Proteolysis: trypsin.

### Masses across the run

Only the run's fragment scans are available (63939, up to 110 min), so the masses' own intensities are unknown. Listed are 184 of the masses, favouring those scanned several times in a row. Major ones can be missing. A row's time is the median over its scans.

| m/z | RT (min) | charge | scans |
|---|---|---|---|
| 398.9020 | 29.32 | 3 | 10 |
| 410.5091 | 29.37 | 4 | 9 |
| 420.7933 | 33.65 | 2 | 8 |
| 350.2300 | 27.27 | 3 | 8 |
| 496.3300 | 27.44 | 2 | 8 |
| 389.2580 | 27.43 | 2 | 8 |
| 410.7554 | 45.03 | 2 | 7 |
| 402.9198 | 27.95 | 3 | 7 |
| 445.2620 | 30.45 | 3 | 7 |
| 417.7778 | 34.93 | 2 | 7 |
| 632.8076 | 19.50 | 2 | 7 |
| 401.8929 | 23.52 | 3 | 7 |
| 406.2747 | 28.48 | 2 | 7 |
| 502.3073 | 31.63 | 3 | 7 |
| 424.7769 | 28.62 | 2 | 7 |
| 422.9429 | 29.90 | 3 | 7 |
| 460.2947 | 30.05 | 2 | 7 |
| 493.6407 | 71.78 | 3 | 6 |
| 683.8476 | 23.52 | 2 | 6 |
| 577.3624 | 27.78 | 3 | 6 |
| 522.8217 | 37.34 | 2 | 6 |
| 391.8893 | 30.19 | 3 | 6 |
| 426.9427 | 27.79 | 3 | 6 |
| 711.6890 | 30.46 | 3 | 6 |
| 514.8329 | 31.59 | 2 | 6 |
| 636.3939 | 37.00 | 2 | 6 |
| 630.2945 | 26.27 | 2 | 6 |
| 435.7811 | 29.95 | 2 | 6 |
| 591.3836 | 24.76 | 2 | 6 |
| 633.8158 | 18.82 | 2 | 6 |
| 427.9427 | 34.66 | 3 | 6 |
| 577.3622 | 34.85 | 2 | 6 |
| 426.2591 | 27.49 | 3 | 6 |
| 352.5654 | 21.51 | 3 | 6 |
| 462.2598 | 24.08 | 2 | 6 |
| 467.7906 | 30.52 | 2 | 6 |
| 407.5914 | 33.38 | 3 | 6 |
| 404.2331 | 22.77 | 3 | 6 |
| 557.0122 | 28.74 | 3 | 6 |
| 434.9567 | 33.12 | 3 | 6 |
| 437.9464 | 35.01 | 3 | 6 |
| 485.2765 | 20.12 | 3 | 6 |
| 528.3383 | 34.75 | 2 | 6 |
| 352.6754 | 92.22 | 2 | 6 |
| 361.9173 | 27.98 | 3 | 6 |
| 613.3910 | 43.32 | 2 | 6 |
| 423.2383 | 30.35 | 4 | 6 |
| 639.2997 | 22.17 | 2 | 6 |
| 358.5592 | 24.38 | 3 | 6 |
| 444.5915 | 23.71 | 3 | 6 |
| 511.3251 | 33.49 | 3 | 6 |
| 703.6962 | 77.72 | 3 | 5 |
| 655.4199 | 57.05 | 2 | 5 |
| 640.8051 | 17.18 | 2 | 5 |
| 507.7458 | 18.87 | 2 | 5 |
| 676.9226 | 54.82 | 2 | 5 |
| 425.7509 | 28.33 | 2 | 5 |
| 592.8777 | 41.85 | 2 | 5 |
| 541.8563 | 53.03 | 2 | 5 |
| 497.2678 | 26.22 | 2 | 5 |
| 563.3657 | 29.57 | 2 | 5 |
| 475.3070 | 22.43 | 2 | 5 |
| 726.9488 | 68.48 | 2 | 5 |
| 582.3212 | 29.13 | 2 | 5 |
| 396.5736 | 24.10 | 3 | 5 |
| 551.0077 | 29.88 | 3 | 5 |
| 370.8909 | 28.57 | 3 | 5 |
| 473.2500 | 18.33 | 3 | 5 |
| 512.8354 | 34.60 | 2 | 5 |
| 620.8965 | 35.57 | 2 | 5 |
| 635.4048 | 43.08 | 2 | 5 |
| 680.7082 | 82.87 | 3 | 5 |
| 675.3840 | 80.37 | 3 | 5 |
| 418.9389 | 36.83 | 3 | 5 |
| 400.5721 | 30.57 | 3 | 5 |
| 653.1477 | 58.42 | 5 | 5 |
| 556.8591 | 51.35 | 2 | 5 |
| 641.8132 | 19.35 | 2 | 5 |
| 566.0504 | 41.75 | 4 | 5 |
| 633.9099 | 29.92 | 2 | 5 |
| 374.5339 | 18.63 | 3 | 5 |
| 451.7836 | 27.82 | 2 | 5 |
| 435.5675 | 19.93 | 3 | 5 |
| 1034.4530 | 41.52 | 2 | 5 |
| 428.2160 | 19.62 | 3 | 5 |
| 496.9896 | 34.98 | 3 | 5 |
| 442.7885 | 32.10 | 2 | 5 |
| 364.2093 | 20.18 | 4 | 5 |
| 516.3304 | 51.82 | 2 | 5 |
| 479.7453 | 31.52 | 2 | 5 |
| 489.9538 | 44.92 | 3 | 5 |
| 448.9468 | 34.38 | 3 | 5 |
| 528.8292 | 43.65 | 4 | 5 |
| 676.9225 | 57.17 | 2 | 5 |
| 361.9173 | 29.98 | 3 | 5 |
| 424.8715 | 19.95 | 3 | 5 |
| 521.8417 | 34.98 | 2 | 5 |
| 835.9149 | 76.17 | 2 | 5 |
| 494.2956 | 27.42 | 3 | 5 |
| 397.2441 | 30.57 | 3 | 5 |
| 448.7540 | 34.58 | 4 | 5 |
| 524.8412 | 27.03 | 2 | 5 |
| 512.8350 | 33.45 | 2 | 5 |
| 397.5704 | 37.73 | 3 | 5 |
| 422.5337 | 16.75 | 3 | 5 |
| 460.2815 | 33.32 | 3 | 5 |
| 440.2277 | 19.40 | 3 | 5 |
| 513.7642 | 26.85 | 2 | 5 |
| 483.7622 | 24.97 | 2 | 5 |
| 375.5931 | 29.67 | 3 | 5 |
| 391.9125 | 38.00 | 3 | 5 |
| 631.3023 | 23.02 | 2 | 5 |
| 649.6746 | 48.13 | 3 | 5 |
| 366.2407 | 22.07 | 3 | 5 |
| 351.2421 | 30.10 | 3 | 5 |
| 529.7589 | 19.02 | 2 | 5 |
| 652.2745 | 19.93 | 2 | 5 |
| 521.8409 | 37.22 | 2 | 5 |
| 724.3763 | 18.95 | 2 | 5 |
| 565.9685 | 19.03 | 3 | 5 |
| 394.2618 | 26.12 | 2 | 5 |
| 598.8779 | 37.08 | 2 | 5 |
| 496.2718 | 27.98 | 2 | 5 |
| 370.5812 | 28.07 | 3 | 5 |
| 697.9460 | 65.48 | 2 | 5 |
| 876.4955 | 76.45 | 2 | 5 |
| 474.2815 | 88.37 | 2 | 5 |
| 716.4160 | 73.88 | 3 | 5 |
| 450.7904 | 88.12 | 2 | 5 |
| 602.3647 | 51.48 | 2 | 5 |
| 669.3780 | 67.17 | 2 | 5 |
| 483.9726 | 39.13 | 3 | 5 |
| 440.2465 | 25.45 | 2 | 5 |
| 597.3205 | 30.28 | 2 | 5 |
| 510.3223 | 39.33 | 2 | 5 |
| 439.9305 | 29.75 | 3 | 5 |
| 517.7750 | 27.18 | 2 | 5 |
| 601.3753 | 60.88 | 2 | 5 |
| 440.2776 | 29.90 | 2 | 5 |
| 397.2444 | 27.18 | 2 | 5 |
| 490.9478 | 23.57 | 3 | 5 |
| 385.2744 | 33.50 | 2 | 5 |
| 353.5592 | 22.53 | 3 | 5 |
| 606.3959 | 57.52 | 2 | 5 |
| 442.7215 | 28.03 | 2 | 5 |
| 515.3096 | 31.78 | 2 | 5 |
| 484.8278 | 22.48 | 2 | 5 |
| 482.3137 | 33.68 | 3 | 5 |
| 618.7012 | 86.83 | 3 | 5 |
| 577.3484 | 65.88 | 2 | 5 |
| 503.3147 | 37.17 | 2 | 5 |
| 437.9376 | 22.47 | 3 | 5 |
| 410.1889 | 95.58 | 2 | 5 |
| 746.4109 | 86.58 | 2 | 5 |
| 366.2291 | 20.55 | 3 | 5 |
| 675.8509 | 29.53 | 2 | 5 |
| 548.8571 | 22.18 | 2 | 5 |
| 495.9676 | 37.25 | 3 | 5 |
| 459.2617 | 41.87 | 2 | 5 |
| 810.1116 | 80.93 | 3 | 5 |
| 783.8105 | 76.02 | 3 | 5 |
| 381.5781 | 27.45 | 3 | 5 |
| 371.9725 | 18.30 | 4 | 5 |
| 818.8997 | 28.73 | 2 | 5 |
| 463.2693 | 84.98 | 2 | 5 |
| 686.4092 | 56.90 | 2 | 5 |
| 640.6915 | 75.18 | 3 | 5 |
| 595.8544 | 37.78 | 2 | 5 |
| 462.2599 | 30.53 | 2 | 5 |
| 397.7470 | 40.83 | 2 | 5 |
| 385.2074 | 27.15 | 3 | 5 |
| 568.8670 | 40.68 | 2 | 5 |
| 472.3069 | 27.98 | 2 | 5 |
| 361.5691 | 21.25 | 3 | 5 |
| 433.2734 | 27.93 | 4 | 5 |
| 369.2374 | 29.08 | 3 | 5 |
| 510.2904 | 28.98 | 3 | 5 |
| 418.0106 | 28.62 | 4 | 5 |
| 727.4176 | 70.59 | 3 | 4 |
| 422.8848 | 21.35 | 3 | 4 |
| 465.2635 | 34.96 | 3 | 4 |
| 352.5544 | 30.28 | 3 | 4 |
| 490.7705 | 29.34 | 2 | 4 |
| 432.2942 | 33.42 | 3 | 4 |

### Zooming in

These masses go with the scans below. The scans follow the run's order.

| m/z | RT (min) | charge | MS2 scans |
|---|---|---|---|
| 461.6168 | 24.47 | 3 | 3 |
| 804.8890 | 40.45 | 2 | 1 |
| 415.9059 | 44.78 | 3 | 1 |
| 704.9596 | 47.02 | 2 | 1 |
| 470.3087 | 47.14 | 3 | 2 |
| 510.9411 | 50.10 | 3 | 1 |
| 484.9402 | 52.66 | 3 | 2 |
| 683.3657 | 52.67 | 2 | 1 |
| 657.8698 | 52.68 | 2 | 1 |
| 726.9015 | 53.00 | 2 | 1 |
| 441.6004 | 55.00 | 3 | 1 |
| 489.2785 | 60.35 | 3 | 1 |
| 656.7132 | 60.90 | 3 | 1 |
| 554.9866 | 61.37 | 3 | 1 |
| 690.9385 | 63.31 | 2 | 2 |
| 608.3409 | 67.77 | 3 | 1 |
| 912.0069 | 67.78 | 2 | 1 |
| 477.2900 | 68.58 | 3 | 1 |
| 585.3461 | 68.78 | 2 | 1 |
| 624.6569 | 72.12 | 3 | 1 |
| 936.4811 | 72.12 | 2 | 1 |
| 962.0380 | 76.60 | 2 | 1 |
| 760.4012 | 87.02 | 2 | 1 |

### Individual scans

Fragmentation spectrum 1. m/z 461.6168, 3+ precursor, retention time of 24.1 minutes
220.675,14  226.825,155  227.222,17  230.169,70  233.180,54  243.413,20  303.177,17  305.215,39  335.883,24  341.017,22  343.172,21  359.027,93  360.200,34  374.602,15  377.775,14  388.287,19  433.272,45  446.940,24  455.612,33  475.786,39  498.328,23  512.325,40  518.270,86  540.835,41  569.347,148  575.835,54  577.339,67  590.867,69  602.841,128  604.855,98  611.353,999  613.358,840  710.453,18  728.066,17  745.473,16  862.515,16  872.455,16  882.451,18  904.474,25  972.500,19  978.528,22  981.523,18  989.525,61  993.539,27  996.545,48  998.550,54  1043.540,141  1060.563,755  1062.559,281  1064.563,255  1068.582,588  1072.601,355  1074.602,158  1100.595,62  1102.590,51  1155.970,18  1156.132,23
Proposed sequence: (+304.21)-QK(+304.21)GTGGAR (0.90)
Explained peaks:
569.347,b6 2+
518.270,y6
433.272,b1
540.835,b5 2+
512.325,b4 2+
305.215,cleaved tag
475.786,y7 2+
360.200,y4
455.612,precursor-H2O 3+
343.172,y4-NH3
303.177,y3

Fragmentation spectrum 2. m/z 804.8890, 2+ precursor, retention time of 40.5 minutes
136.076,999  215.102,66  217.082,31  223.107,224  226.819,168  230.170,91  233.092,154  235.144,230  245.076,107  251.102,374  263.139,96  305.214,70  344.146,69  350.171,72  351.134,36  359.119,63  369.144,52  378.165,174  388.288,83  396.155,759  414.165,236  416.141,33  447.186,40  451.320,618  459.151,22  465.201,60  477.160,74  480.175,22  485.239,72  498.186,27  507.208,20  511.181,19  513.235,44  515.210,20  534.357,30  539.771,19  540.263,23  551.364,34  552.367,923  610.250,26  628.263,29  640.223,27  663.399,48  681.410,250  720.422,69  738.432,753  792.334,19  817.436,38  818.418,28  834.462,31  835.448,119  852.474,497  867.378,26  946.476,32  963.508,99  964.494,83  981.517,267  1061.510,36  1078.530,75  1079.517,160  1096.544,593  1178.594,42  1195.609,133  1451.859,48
Proposed sequence: YSYVDENGETK(+304.21) (0.99)
Explained peaks:
136.076,imm(Y)
552.367,y2
396.155,b3-H2O
738.432,y4
451.320,y1
1096.544,y7
852.474,y5
251.102,b2
981.517,y6
681.410,y3
414.165,b3
235.144,internal YV-CO
223.107,a2
378.165,internal YVD
1079.517,y7-NH3
233.092,b2-H2O
1195.609,y8
835.448,y5-NH3
245.076,internal DE
963.508,y6-H2O
263.139,internal YV
964.494,y6-NH3
1078.530,y7-H2O
485.239,a4
350.171,internal SYV
305.214,cleaved tag
344.146,internal VDE
720.422,y4-H2O
215.102,internal VD
359.119,internal DEN
465.201,internal SYVD
663.399,y3-H2O
513.235,b4
1178.594,y8-NH3
416.141,internal DENG
834.462,y5-H2O
217.082,internal DE-CO
534.357,y2-H2O
628.263,b5
610.250,b5-H2O
540.263,y7-NH3 2+
507.208,internal YVDE
539.771,y7-H2O 2+

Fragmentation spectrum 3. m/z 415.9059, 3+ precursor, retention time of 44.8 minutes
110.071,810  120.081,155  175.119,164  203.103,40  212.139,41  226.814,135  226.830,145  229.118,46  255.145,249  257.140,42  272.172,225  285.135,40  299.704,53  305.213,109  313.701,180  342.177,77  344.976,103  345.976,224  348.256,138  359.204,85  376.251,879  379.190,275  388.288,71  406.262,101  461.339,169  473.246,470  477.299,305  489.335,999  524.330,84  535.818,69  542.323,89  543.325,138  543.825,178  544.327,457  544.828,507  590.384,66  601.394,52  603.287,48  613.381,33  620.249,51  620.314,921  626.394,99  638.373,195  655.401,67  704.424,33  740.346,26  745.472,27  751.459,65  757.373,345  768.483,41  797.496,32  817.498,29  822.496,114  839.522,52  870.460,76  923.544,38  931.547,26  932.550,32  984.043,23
Proposed sequence: (+304.21)-AIHFNSPR (0.99)
Explained peaks:
489.335,b2
620.314,y5
376.251,b1
110.071,imm(H)
473.246,y4
757.373,y6
379.190,y6 2+
255.145,y2-NH3
272.172,y2
313.701,b3 2+
461.339,a2
175.119,y1
120.081,imm(F)
348.256,a1
305.213,cleaved tag
626.394,b3
359.204,y3
342.177,y3-NH3
870.460,y7
603.287,y5-NH3
257.140,internal HF-CO
285.135,internal HF
740.346,y6-NH3
Apparently also in the isolation window: (+304.21)-TALNLRPR [z=3] - b2 477.299, b3 590.384, y5 655.401, b4 704.424, y6 768.483, y7 839.522

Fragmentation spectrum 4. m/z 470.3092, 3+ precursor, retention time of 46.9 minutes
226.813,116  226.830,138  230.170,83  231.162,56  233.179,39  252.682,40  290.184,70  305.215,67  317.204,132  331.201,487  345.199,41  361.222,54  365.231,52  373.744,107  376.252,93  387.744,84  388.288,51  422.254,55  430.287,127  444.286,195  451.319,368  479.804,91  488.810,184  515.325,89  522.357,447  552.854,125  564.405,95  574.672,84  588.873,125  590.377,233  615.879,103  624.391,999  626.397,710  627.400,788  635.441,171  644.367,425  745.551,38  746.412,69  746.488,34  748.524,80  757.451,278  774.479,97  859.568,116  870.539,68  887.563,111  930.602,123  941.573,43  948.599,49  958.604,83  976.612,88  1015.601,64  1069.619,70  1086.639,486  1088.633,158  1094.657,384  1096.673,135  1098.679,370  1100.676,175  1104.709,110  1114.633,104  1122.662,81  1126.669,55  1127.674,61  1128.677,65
Proposed sequence: (+304.21)-RAEIIAK(+304.21) (0.70); (+304.21)-ARELLAK(+304.21) (0.25)
Explained peaks (best match):
331.201,b3 2+
522.357,y2
644.367,b3-NH3
451.319,y1
757.451,b4-NH3
444.286,b5 2+
635.441,y3
430.287,y5-H2O 2+
930.602,y6-H2O
859.568,a5
887.563,b5
774.479,b4
479.804,b6 2+
515.325,b2-NH3
387.744,b4 2+
958.604,b6
748.524,y4
870.539,b5-NH3
305.215,cleaved tag
231.162,b1 2+
948.599,y6
941.573,b6-NH3
746.488,a4

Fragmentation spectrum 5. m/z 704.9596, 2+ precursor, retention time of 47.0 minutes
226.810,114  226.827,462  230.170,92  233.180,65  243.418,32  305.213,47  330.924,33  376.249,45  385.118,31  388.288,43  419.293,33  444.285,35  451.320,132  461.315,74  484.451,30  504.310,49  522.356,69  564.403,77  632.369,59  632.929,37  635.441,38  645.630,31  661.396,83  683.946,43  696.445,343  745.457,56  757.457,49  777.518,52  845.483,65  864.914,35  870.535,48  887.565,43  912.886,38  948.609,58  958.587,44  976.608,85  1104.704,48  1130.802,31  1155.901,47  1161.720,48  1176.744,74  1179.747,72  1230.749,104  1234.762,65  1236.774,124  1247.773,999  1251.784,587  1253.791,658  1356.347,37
Proposed sequence: (+304.21)-RAEIIAK(+304.21) (0.90)
Explained peaks:
696.445,precursor-NH3 2+
451.320,y1
661.396,b3
461.315,b1
522.356,y2
948.609,y6
757.457,b4-NH3
870.535,b5-NH3
305.213,cleaved tag
887.565,b5
635.441,y3
444.285,b5 2+

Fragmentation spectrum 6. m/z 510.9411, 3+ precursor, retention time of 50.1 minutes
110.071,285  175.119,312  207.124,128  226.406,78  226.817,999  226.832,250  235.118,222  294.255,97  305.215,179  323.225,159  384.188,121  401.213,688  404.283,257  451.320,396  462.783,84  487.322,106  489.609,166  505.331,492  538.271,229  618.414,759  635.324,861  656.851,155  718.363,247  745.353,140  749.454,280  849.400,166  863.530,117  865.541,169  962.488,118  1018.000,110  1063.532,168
Proposed sequence: (+304.21)-VTIMM(+15.99)PHPER (0.98)
Explained peaks:
635.324,y5
618.414,b3
401.213,y3
505.331,b2
175.119,y1
110.071,imm(H)
749.454,b4
404.283,b1
718.363,y6-CH4SO
538.271,y4
235.118,internal PH
305.215,cleaved tag
1063.532,y9-CH4SO
849.400,y7-CH4SO
489.609,precursor-CH4SO 3+
207.124,internal PH-CO
384.188,y3-NH3
962.488,y8-CH4SO
487.322,b2-H2O

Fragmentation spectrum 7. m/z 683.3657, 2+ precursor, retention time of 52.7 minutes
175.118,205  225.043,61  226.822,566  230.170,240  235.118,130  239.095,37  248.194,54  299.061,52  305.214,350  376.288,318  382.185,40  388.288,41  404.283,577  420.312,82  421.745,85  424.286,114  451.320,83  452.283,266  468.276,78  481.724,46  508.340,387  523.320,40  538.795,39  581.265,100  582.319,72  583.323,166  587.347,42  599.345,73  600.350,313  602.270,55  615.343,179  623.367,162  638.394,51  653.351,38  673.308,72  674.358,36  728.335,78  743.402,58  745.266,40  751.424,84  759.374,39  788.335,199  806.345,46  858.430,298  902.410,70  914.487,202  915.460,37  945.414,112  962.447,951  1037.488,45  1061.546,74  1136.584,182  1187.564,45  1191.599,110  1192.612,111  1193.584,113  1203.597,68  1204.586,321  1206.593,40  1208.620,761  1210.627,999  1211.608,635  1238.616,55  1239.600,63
Proposed sequence: (+304.21)-VPHFGYADR (0.95)
Explained peaks:
962.447,y8
404.283,b1
305.214,cleaved tag
376.288,a1
175.118,y1
945.414,y8-NH3
1192.612,b8 isotope
1191.599,b8
581.265,y5
421.745,b5 2+
728.335,y6
673.308,internal PHFGYA
602.270,internal PHFGY
638.394,b3
481.724,y8 2+
382.185,internal PHF
538.795,b7 2+
674.358,precursor-H2O 2+

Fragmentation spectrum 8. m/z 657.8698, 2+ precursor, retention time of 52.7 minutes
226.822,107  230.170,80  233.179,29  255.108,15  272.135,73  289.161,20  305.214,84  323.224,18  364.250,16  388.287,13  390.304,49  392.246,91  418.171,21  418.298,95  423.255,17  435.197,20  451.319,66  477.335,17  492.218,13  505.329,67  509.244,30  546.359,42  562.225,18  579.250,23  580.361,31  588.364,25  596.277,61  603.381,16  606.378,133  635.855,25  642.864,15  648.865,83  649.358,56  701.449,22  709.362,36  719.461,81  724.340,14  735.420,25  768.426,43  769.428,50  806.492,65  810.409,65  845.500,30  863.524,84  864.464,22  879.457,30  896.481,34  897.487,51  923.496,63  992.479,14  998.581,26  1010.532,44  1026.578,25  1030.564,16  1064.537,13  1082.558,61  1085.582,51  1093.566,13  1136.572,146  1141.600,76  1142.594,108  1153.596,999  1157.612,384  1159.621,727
Proposed sequence: (+304.21)-SLTISGYNR (0.99)
Explained peaks:
606.378,b3
392.246,b1
305.214,cleaved tag
648.865,precursor-H2O 2+
719.461,b4
272.135,y2-NH3
505.329,b2
806.492,b5
810.409,y7
923.496,y8
596.277,y5
649.358,precursor-NH3 2+
709.362,y6
509.244,y4
845.500,b6-H2O
998.581,a7
588.364,b3-H2O
1026.578,b7
579.250,y5-NH3
701.449,b4-H2O
435.197,y3-NH3
289.161,y2
477.335,a2
364.250,a1
492.218,y4-NH3

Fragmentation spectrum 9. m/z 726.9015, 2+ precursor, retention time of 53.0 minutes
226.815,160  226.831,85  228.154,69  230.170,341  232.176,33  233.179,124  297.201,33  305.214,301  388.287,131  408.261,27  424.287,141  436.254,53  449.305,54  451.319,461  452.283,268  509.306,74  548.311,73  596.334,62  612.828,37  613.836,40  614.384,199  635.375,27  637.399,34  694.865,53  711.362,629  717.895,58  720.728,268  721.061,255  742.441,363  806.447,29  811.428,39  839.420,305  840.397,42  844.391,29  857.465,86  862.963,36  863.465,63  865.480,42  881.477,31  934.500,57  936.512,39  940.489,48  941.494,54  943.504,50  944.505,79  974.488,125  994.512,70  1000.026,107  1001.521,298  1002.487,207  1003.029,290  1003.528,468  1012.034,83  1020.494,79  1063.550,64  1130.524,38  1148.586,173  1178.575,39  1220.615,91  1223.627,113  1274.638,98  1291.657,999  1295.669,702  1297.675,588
Proposed sequence: (+304.21)-FGSDQYK(+304.21) (0.99)
Explained peaks:
711.362,b4
451.319,y1
742.441,y3
839.420,b5
305.214,cleaved tag
1001.521,y6
452.283,b1
1002.487,b6
614.384,y2
424.287,a1
974.488,a6
857.465,y4
944.505,y5
509.306,b2
596.334,b3
717.895,precursor-H2O 2+
811.428,a5

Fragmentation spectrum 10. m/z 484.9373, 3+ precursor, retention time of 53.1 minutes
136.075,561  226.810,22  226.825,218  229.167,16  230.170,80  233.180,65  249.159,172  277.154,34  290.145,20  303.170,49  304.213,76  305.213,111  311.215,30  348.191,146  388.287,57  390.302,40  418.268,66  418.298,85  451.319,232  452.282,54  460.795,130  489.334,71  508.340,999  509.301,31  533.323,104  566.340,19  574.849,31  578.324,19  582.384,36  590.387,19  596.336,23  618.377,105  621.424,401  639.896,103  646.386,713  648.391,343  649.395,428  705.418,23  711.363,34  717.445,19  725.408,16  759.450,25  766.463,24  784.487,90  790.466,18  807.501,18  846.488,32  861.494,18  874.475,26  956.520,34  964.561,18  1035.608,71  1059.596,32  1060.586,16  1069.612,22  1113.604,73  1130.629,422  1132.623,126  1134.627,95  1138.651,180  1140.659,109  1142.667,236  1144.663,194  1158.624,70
Same neutral mass as scan 9, at another charge and at about the same time. Recurring here: scan 9's b1, b2, b3, b4 and y1.
Proposed sequence: (+304.21)-FGSDQYK(+304.21) (0.90)
Explained peaks:
136.075,imm(Y)
451.319,y1
305.213,cleaved tag
452.282,b1
711.363,b4
509.301,b2
596.336,b3
578.324,b3-H2O
725.408,y3-NH3

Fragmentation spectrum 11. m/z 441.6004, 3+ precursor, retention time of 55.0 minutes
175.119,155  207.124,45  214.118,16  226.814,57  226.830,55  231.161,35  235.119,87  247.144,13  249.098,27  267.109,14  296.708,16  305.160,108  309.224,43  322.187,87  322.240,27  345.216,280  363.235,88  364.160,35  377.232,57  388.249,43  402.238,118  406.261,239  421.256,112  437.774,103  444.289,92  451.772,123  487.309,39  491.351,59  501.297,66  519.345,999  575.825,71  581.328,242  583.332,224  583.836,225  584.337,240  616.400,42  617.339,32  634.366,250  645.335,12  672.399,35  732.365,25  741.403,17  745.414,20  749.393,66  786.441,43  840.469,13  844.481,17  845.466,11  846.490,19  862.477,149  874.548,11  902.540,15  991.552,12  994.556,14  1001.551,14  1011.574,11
Proposed sequence: (+304.21)-RLDNVVFR (0.99)
Explained peaks:
345.216,b3 2+
634.366,y5
175.119,y1
862.477,y7
451.772,b5 2+
402.238,b4 2+
421.256,y3
305.160,y2-NH3
322.187,y2
749.393,y6
786.441,b4-NH3
231.161,b1 2+
672.399,b3-NH3
617.339,y5-NH3
732.365,y6-NH3
902.540,b5
874.548,a5

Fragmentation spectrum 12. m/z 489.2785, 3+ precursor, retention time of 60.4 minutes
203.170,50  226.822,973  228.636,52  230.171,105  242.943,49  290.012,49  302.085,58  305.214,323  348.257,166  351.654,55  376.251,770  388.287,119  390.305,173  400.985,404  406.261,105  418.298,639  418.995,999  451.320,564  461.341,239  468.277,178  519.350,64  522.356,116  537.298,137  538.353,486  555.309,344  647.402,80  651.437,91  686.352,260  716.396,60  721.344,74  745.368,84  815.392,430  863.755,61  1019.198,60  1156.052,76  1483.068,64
Proposed sequence: (+304.21)-YSMELSK(+304.21) (0.99)
Explained peaks:
451.320,y1
538.353,y2
815.392,b4
555.309,b2
305.214,cleaved tag
686.352,b3
468.277,b1
537.298,b2-H2O
651.437,y3

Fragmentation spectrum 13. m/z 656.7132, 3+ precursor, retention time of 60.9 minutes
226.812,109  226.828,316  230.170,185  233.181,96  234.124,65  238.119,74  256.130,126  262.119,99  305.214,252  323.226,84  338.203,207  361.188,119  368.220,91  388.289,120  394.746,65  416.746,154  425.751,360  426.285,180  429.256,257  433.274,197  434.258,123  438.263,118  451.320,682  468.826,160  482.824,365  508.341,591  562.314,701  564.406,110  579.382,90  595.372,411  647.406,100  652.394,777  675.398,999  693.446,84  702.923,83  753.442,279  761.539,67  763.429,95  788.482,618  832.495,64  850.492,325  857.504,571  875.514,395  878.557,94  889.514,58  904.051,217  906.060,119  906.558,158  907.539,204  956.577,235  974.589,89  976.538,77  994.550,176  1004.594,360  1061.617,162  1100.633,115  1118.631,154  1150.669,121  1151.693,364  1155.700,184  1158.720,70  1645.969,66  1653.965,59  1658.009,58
Proposed sequence: (+304.21)-QELISVSGPTGSGK(+304.21) (0.99)
Explained peaks:
675.398,b3
652.394,y4
562.314,b2
451.320,y1
788.482,b4
508.341,y2
857.504,b5-H2O
595.372,y3
875.514,b5
425.751,y6 2+
850.492,y6
753.442,y5
305.214,cleaved tag
956.577,b6-H2O
433.274,b1
994.550,y8
1061.617,b7
416.746,y6-H2O 2+
1118.631,b8
256.130,internal GPT
1100.633,b8-H2O
647.406,a3
368.220,y5-H2O 2+
974.589,b6
976.538,y8-H2O
238.119,internal GPT-H2O

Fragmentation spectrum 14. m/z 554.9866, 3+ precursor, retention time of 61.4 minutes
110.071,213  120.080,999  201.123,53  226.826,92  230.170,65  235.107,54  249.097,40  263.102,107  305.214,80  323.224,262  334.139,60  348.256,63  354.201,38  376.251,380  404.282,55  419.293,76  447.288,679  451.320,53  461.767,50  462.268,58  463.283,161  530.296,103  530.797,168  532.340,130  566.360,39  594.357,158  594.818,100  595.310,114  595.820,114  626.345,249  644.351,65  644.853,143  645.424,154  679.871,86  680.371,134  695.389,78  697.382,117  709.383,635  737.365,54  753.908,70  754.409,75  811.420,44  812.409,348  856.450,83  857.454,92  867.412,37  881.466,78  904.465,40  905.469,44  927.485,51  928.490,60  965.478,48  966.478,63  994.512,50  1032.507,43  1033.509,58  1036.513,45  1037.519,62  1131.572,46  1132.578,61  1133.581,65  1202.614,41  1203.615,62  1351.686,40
Proposed sequence: (+304.21)-VQLHWDEK(+304.21) (0.80); another sequence or form (0.20)
Explained peaks:
110.071,imm(H)
645.424,b3
532.340,b2
305.214,cleaved tag
695.389,y3
881.466,y4
404.282,b1
451.320,y1

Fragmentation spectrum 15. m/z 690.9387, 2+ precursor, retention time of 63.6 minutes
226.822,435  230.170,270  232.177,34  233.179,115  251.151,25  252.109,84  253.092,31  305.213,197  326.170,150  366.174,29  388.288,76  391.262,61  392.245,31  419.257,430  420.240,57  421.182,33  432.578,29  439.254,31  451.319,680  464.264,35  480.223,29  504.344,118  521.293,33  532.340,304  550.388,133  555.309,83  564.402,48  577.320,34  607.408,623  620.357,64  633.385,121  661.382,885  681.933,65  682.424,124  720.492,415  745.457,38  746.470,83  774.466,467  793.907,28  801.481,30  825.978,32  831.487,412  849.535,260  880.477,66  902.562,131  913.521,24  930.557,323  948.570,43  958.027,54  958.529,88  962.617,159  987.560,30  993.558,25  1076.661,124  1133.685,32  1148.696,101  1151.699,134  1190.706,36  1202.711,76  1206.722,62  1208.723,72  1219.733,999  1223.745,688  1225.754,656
Proposed sequence: (+304.21)-NLELGVK(+304.21) (0.99)
Explained peaks:
661.382,b3
451.319,y1
607.408,y3
774.466,b4
419.257,b1
720.492,y4
831.487,b5
930.557,b6
532.340,b2
849.535,y5
305.213,cleaved tag
962.617,y6
550.388,y2
902.562,a6
682.424,precursor-NH3 2+
633.385,a3
504.344,a2
746.470,a4
681.933,precursor-H2O 2+
391.262,a1
913.521,b6-NH3

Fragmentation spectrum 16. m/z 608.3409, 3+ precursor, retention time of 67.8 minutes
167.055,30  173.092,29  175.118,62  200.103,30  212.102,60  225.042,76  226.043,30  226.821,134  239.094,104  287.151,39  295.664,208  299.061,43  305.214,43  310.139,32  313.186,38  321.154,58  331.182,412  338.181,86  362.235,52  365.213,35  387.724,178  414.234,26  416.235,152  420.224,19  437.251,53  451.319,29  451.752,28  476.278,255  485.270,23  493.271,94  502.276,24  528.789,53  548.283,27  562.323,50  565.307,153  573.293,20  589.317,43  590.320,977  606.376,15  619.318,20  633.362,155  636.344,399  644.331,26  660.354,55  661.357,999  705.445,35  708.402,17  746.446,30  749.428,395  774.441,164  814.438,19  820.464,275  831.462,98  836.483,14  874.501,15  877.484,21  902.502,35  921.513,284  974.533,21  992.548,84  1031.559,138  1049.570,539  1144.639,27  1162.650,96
Proposed sequence: (+304.21)-GNNALGATALAQVYR (0.99)
Explained peaks:
661.357,b4
590.320,b3
1049.570,y10
636.344,y5
749.428,y6
921.513,y8
820.464,y7
476.278,b2
774.441,b5
633.362,a4
565.307,y4
1031.559,y10-H2O
831.462,b6
1162.650,y11
338.181,y2
992.548,y9
175.118,y1
321.154,y2-NH3
437.251,y3
362.235,b1
562.323,a3
305.214,cleaved tag
313.186,internal LAQ
902.502,b7
200.103,internal AQ
746.446,a5
173.092,internal AT
548.283,y4-NH3
1144.639,y11-H2O
644.331,b4-NH3
974.533,y9-H2O
573.293,b3-NH3
619.318,y5-NH3
814.438,b6-NH3
420.224,y3-NH3
874.501,a7

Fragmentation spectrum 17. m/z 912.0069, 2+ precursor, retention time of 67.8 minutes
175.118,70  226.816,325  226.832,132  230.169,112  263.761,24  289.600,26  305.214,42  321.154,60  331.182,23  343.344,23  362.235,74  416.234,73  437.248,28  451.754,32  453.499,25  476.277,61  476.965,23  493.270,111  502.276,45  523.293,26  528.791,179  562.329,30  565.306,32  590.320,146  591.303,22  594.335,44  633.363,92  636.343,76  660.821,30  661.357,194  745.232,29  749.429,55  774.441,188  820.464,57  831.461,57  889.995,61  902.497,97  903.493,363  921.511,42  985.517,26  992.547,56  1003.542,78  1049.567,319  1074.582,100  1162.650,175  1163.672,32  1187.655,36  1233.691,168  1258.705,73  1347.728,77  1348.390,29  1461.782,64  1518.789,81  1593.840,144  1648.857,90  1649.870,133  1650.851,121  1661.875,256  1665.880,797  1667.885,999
Same neutral mass as scan 16, at another charge and at about the same time. Recurring here: scan 16's y4, y5, y6, y7, y8, y9, y10 and y11.
Proposed sequence: (+304.21)-GNNALGATALAQVYR (0.99)
Explained peaks:
903.493,precursor-NH3 2+
1049.567,y10
661.357,b4
774.441,b5
1162.650,y11
1233.691,y12
590.320,b3
1074.582,b9
902.497,b7
633.363,a4
1003.542,b8
1347.728,y13
636.343,y5
362.235,b1
1258.705,b11
175.118,y1
1461.782,y14
476.277,b2
321.154,y2-NH3
820.464,y7
831.461,b6
992.547,y9
749.429,y6
921.511,y8
305.214,cleaved tag
1187.655,b10
565.306,y4
562.329,a3
437.248,y3

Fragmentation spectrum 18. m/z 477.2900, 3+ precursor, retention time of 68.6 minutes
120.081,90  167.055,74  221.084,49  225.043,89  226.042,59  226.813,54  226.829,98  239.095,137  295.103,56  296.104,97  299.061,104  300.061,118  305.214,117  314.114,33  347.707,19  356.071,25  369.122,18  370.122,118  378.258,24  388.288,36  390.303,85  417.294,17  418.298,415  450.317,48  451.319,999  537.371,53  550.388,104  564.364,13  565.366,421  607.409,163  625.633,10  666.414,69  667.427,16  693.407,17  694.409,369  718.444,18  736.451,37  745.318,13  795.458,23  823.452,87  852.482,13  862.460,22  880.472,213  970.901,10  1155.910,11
Proposed sequence: (+304.21)-LFEEGVK(+304.21) (0.99)
Explained peaks:
451.319,y1
565.366,b2
418.298,b1
694.409,b3
880.472,b5
607.409,y3
305.214,cleaved tag
550.388,y2
120.081,imm(F)
823.452,b4
390.303,a1
666.414,a3
537.371,a2
736.451,y4
795.458,a4
862.460,b5-H2O
718.444,y4-H2O
852.482,a5

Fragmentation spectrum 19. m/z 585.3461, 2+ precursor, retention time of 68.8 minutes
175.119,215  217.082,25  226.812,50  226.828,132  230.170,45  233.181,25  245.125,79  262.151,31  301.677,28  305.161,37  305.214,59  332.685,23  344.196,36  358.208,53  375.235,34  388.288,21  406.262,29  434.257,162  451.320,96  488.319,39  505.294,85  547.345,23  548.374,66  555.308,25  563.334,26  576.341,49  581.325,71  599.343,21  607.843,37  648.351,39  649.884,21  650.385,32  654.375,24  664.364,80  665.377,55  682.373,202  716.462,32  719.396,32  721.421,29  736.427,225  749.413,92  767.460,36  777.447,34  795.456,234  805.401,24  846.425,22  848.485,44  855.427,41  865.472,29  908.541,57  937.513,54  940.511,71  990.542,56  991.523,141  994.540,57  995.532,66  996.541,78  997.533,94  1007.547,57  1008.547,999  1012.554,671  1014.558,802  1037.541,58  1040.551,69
Proposed sequence: (+304.21)-EFTLLSR (0.99)
Explained peaks:
795.456,b4
175.119,y1
682.373,b3
434.257,b1
664.364,b3-H2O
245.125,y2-NH3
581.325,b2
305.214,cleaved tag
908.541,b5
358.208,y3-NH3
576.341,precursor-H2O 2+
488.319,y4
767.460,a4
777.447,b4-H2O
375.235,y3
262.151,y2
406.262,a1
654.375,a3

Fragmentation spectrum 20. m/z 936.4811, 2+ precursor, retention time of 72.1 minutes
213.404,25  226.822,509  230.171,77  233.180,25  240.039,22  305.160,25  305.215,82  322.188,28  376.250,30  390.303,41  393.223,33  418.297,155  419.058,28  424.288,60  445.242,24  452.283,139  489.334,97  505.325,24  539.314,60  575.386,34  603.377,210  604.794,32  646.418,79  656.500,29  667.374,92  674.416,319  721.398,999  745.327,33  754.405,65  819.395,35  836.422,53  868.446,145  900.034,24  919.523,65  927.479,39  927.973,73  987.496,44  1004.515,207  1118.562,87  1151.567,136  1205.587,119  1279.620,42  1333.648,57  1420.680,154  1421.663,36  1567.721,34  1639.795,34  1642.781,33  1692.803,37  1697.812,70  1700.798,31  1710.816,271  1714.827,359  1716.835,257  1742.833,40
Proposed sequence: (+304.21)-FSQSNPADGALSAFR (0.99)
Explained peaks:
721.398,y7
1004.515,y10
1420.680,y14
868.446,b5
452.283,b1
1151.567,b8
1205.587,y12
667.374,b3
1118.562,y11
305.215,cleaved tag
927.973,precursor-NH3 2+
754.405,b4
424.288,a1
539.314,b2
1333.648,y13
836.422,y8
987.496,y10-NH3
1279.620,b10
927.479,precursor-H2O 2+
819.395,y8-NH3
393.223,y3
322.188,y2
305.160,y2-NH3

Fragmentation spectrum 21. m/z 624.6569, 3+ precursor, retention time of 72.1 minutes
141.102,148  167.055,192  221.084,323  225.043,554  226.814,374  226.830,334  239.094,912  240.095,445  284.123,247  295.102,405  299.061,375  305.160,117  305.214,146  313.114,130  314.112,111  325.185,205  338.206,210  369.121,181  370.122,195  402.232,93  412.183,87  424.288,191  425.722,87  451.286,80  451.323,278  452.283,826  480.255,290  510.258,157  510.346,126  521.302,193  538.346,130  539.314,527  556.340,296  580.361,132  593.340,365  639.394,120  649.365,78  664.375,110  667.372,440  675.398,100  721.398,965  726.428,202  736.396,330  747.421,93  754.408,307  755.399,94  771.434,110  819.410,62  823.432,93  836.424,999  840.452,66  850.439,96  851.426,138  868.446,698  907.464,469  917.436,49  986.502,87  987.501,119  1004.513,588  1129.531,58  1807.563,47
The same neutral mass as scan 20, in a different charge state and at about the same time. The peaks in common include that scan's b1, b2, b3, b4, b5, y7, y8 and y10.
Proposed sequence: (+304.21)-FSQSNPADGALSAFR (0.99)
Explained peaks:
836.424,y8
721.398,y7
452.283,b1
868.446,b5
1004.513,y10
539.314,b2
907.464,y9
667.372,b3
593.340,y5
736.396,b4-H2O
754.408,b4
480.255,y4
284.123,internal PAD
521.302,b2-H2O
424.288,a1
305.214,cleaved tag
851.426,b5-NH3
305.160,y2-NH3
664.375,y6
850.439,b5-H2O
986.502,y10-H2O
412.183,internal PADGA
649.365,b3-H2O
840.452,a5

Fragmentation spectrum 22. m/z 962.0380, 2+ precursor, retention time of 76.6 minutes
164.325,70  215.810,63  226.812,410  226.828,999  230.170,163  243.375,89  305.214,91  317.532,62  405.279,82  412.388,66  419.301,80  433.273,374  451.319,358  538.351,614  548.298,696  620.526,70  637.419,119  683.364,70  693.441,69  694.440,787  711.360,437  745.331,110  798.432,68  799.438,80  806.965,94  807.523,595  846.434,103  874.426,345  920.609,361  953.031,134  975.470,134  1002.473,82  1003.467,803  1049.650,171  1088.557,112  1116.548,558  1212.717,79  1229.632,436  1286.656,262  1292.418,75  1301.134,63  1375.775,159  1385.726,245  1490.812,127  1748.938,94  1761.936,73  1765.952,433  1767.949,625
Proposed sequence: (+304.21)-QDYYEILGVSK(+304.21) (0.99)
Explained peaks:
1003.467,b5
694.440,y4
548.298,b2
538.351,y2
807.523,y5
1116.548,b6
711.360,b3
1229.632,b7
433.273,b1
920.609,y6
451.319,y1
874.426,b4
1286.656,b8
1385.726,b9
1049.650,y7
1375.775,y9
975.470,a5
953.031,precursor-H2O 2+
1490.812,y10
637.419,y3
1088.557,a6
846.434,a4
305.214,cleaved tag
405.279,a1
1212.717,y8
683.364,a3

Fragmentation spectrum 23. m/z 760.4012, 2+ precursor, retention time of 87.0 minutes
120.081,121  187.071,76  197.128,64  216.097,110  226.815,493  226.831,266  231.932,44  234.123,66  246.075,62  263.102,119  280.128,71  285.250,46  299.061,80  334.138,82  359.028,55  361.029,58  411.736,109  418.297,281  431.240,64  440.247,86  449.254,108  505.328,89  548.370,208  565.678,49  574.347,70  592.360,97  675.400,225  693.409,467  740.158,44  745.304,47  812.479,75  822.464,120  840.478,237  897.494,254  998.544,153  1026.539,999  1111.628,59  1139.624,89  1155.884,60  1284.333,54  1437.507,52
Proposed sequence: (+304.21)-ISSTFGEITNF (0.99)
Explained peaks:
1026.539,b7
693.409,b4
418.297,b1
897.494,b6
840.478,b5
675.400,b4-H2O
998.544,a7
120.081,imm(F)
822.464,b5-H2O
263.102,y2-NH3
216.097,internal TN
592.360,b3
505.328,b2
1139.624,b8
334.138,internal FGE
187.071,internal GE
812.479,a5
280.128,y2
574.347,b3-H2O
1111.628,a8

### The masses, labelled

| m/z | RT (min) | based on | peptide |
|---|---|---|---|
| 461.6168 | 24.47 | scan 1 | (+304.21)-QK(+304.21)GTGGAR |
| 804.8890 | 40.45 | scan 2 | YSYVDENGETK(+304.21) |
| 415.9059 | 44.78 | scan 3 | (+304.21)-AIHFNSPR |
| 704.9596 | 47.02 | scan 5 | (+304.21)-RAEIIAK(+304.21) |
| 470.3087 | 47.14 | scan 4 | (+304.21)-RAEIIAK(+304.21) (uncertain) |
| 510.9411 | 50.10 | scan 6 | (+304.21)-VTIMM(+15.99)PHPER |
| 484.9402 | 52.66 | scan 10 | (+304.21)-FGSDQYK(+304.21) |
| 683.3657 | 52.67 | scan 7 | (+304.21)-VPHFGYADR |
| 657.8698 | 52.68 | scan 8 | (+304.21)-SLTISGYNR |
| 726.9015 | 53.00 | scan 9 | (+304.21)-FGSDQYK(+304.21) |
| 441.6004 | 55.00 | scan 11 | (+304.21)-RLDNVVFR |
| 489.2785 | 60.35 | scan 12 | (+304.21)-YSMELSK(+304.21) |
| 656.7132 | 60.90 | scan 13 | (+304.21)-QELISVSGPTGSGK(+304.21) |
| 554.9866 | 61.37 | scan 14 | (+304.21)-VQLHWDEK(+304.21) (uncertain) |
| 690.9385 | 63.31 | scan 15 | (+304.21)-NLELGVK(+304.21) |
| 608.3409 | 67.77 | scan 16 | (+304.21)-GNNALGATALAQVYR |
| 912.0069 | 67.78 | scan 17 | (+304.21)-GNNALGATALAQVYR |
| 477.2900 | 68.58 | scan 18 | (+304.21)-LFEEGVK(+304.21) |
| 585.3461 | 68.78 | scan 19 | (+304.21)-EFTLLSR |
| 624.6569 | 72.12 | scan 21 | (+304.21)-FSQSNPADGALSAFR |
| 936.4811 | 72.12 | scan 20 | (+304.21)-FSQSNPADGALSAFR |
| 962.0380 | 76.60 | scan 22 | (+304.21)-QDYYEILGVSK(+304.21) |
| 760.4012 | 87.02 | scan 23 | (+304.21)-ISSTFGEITNF |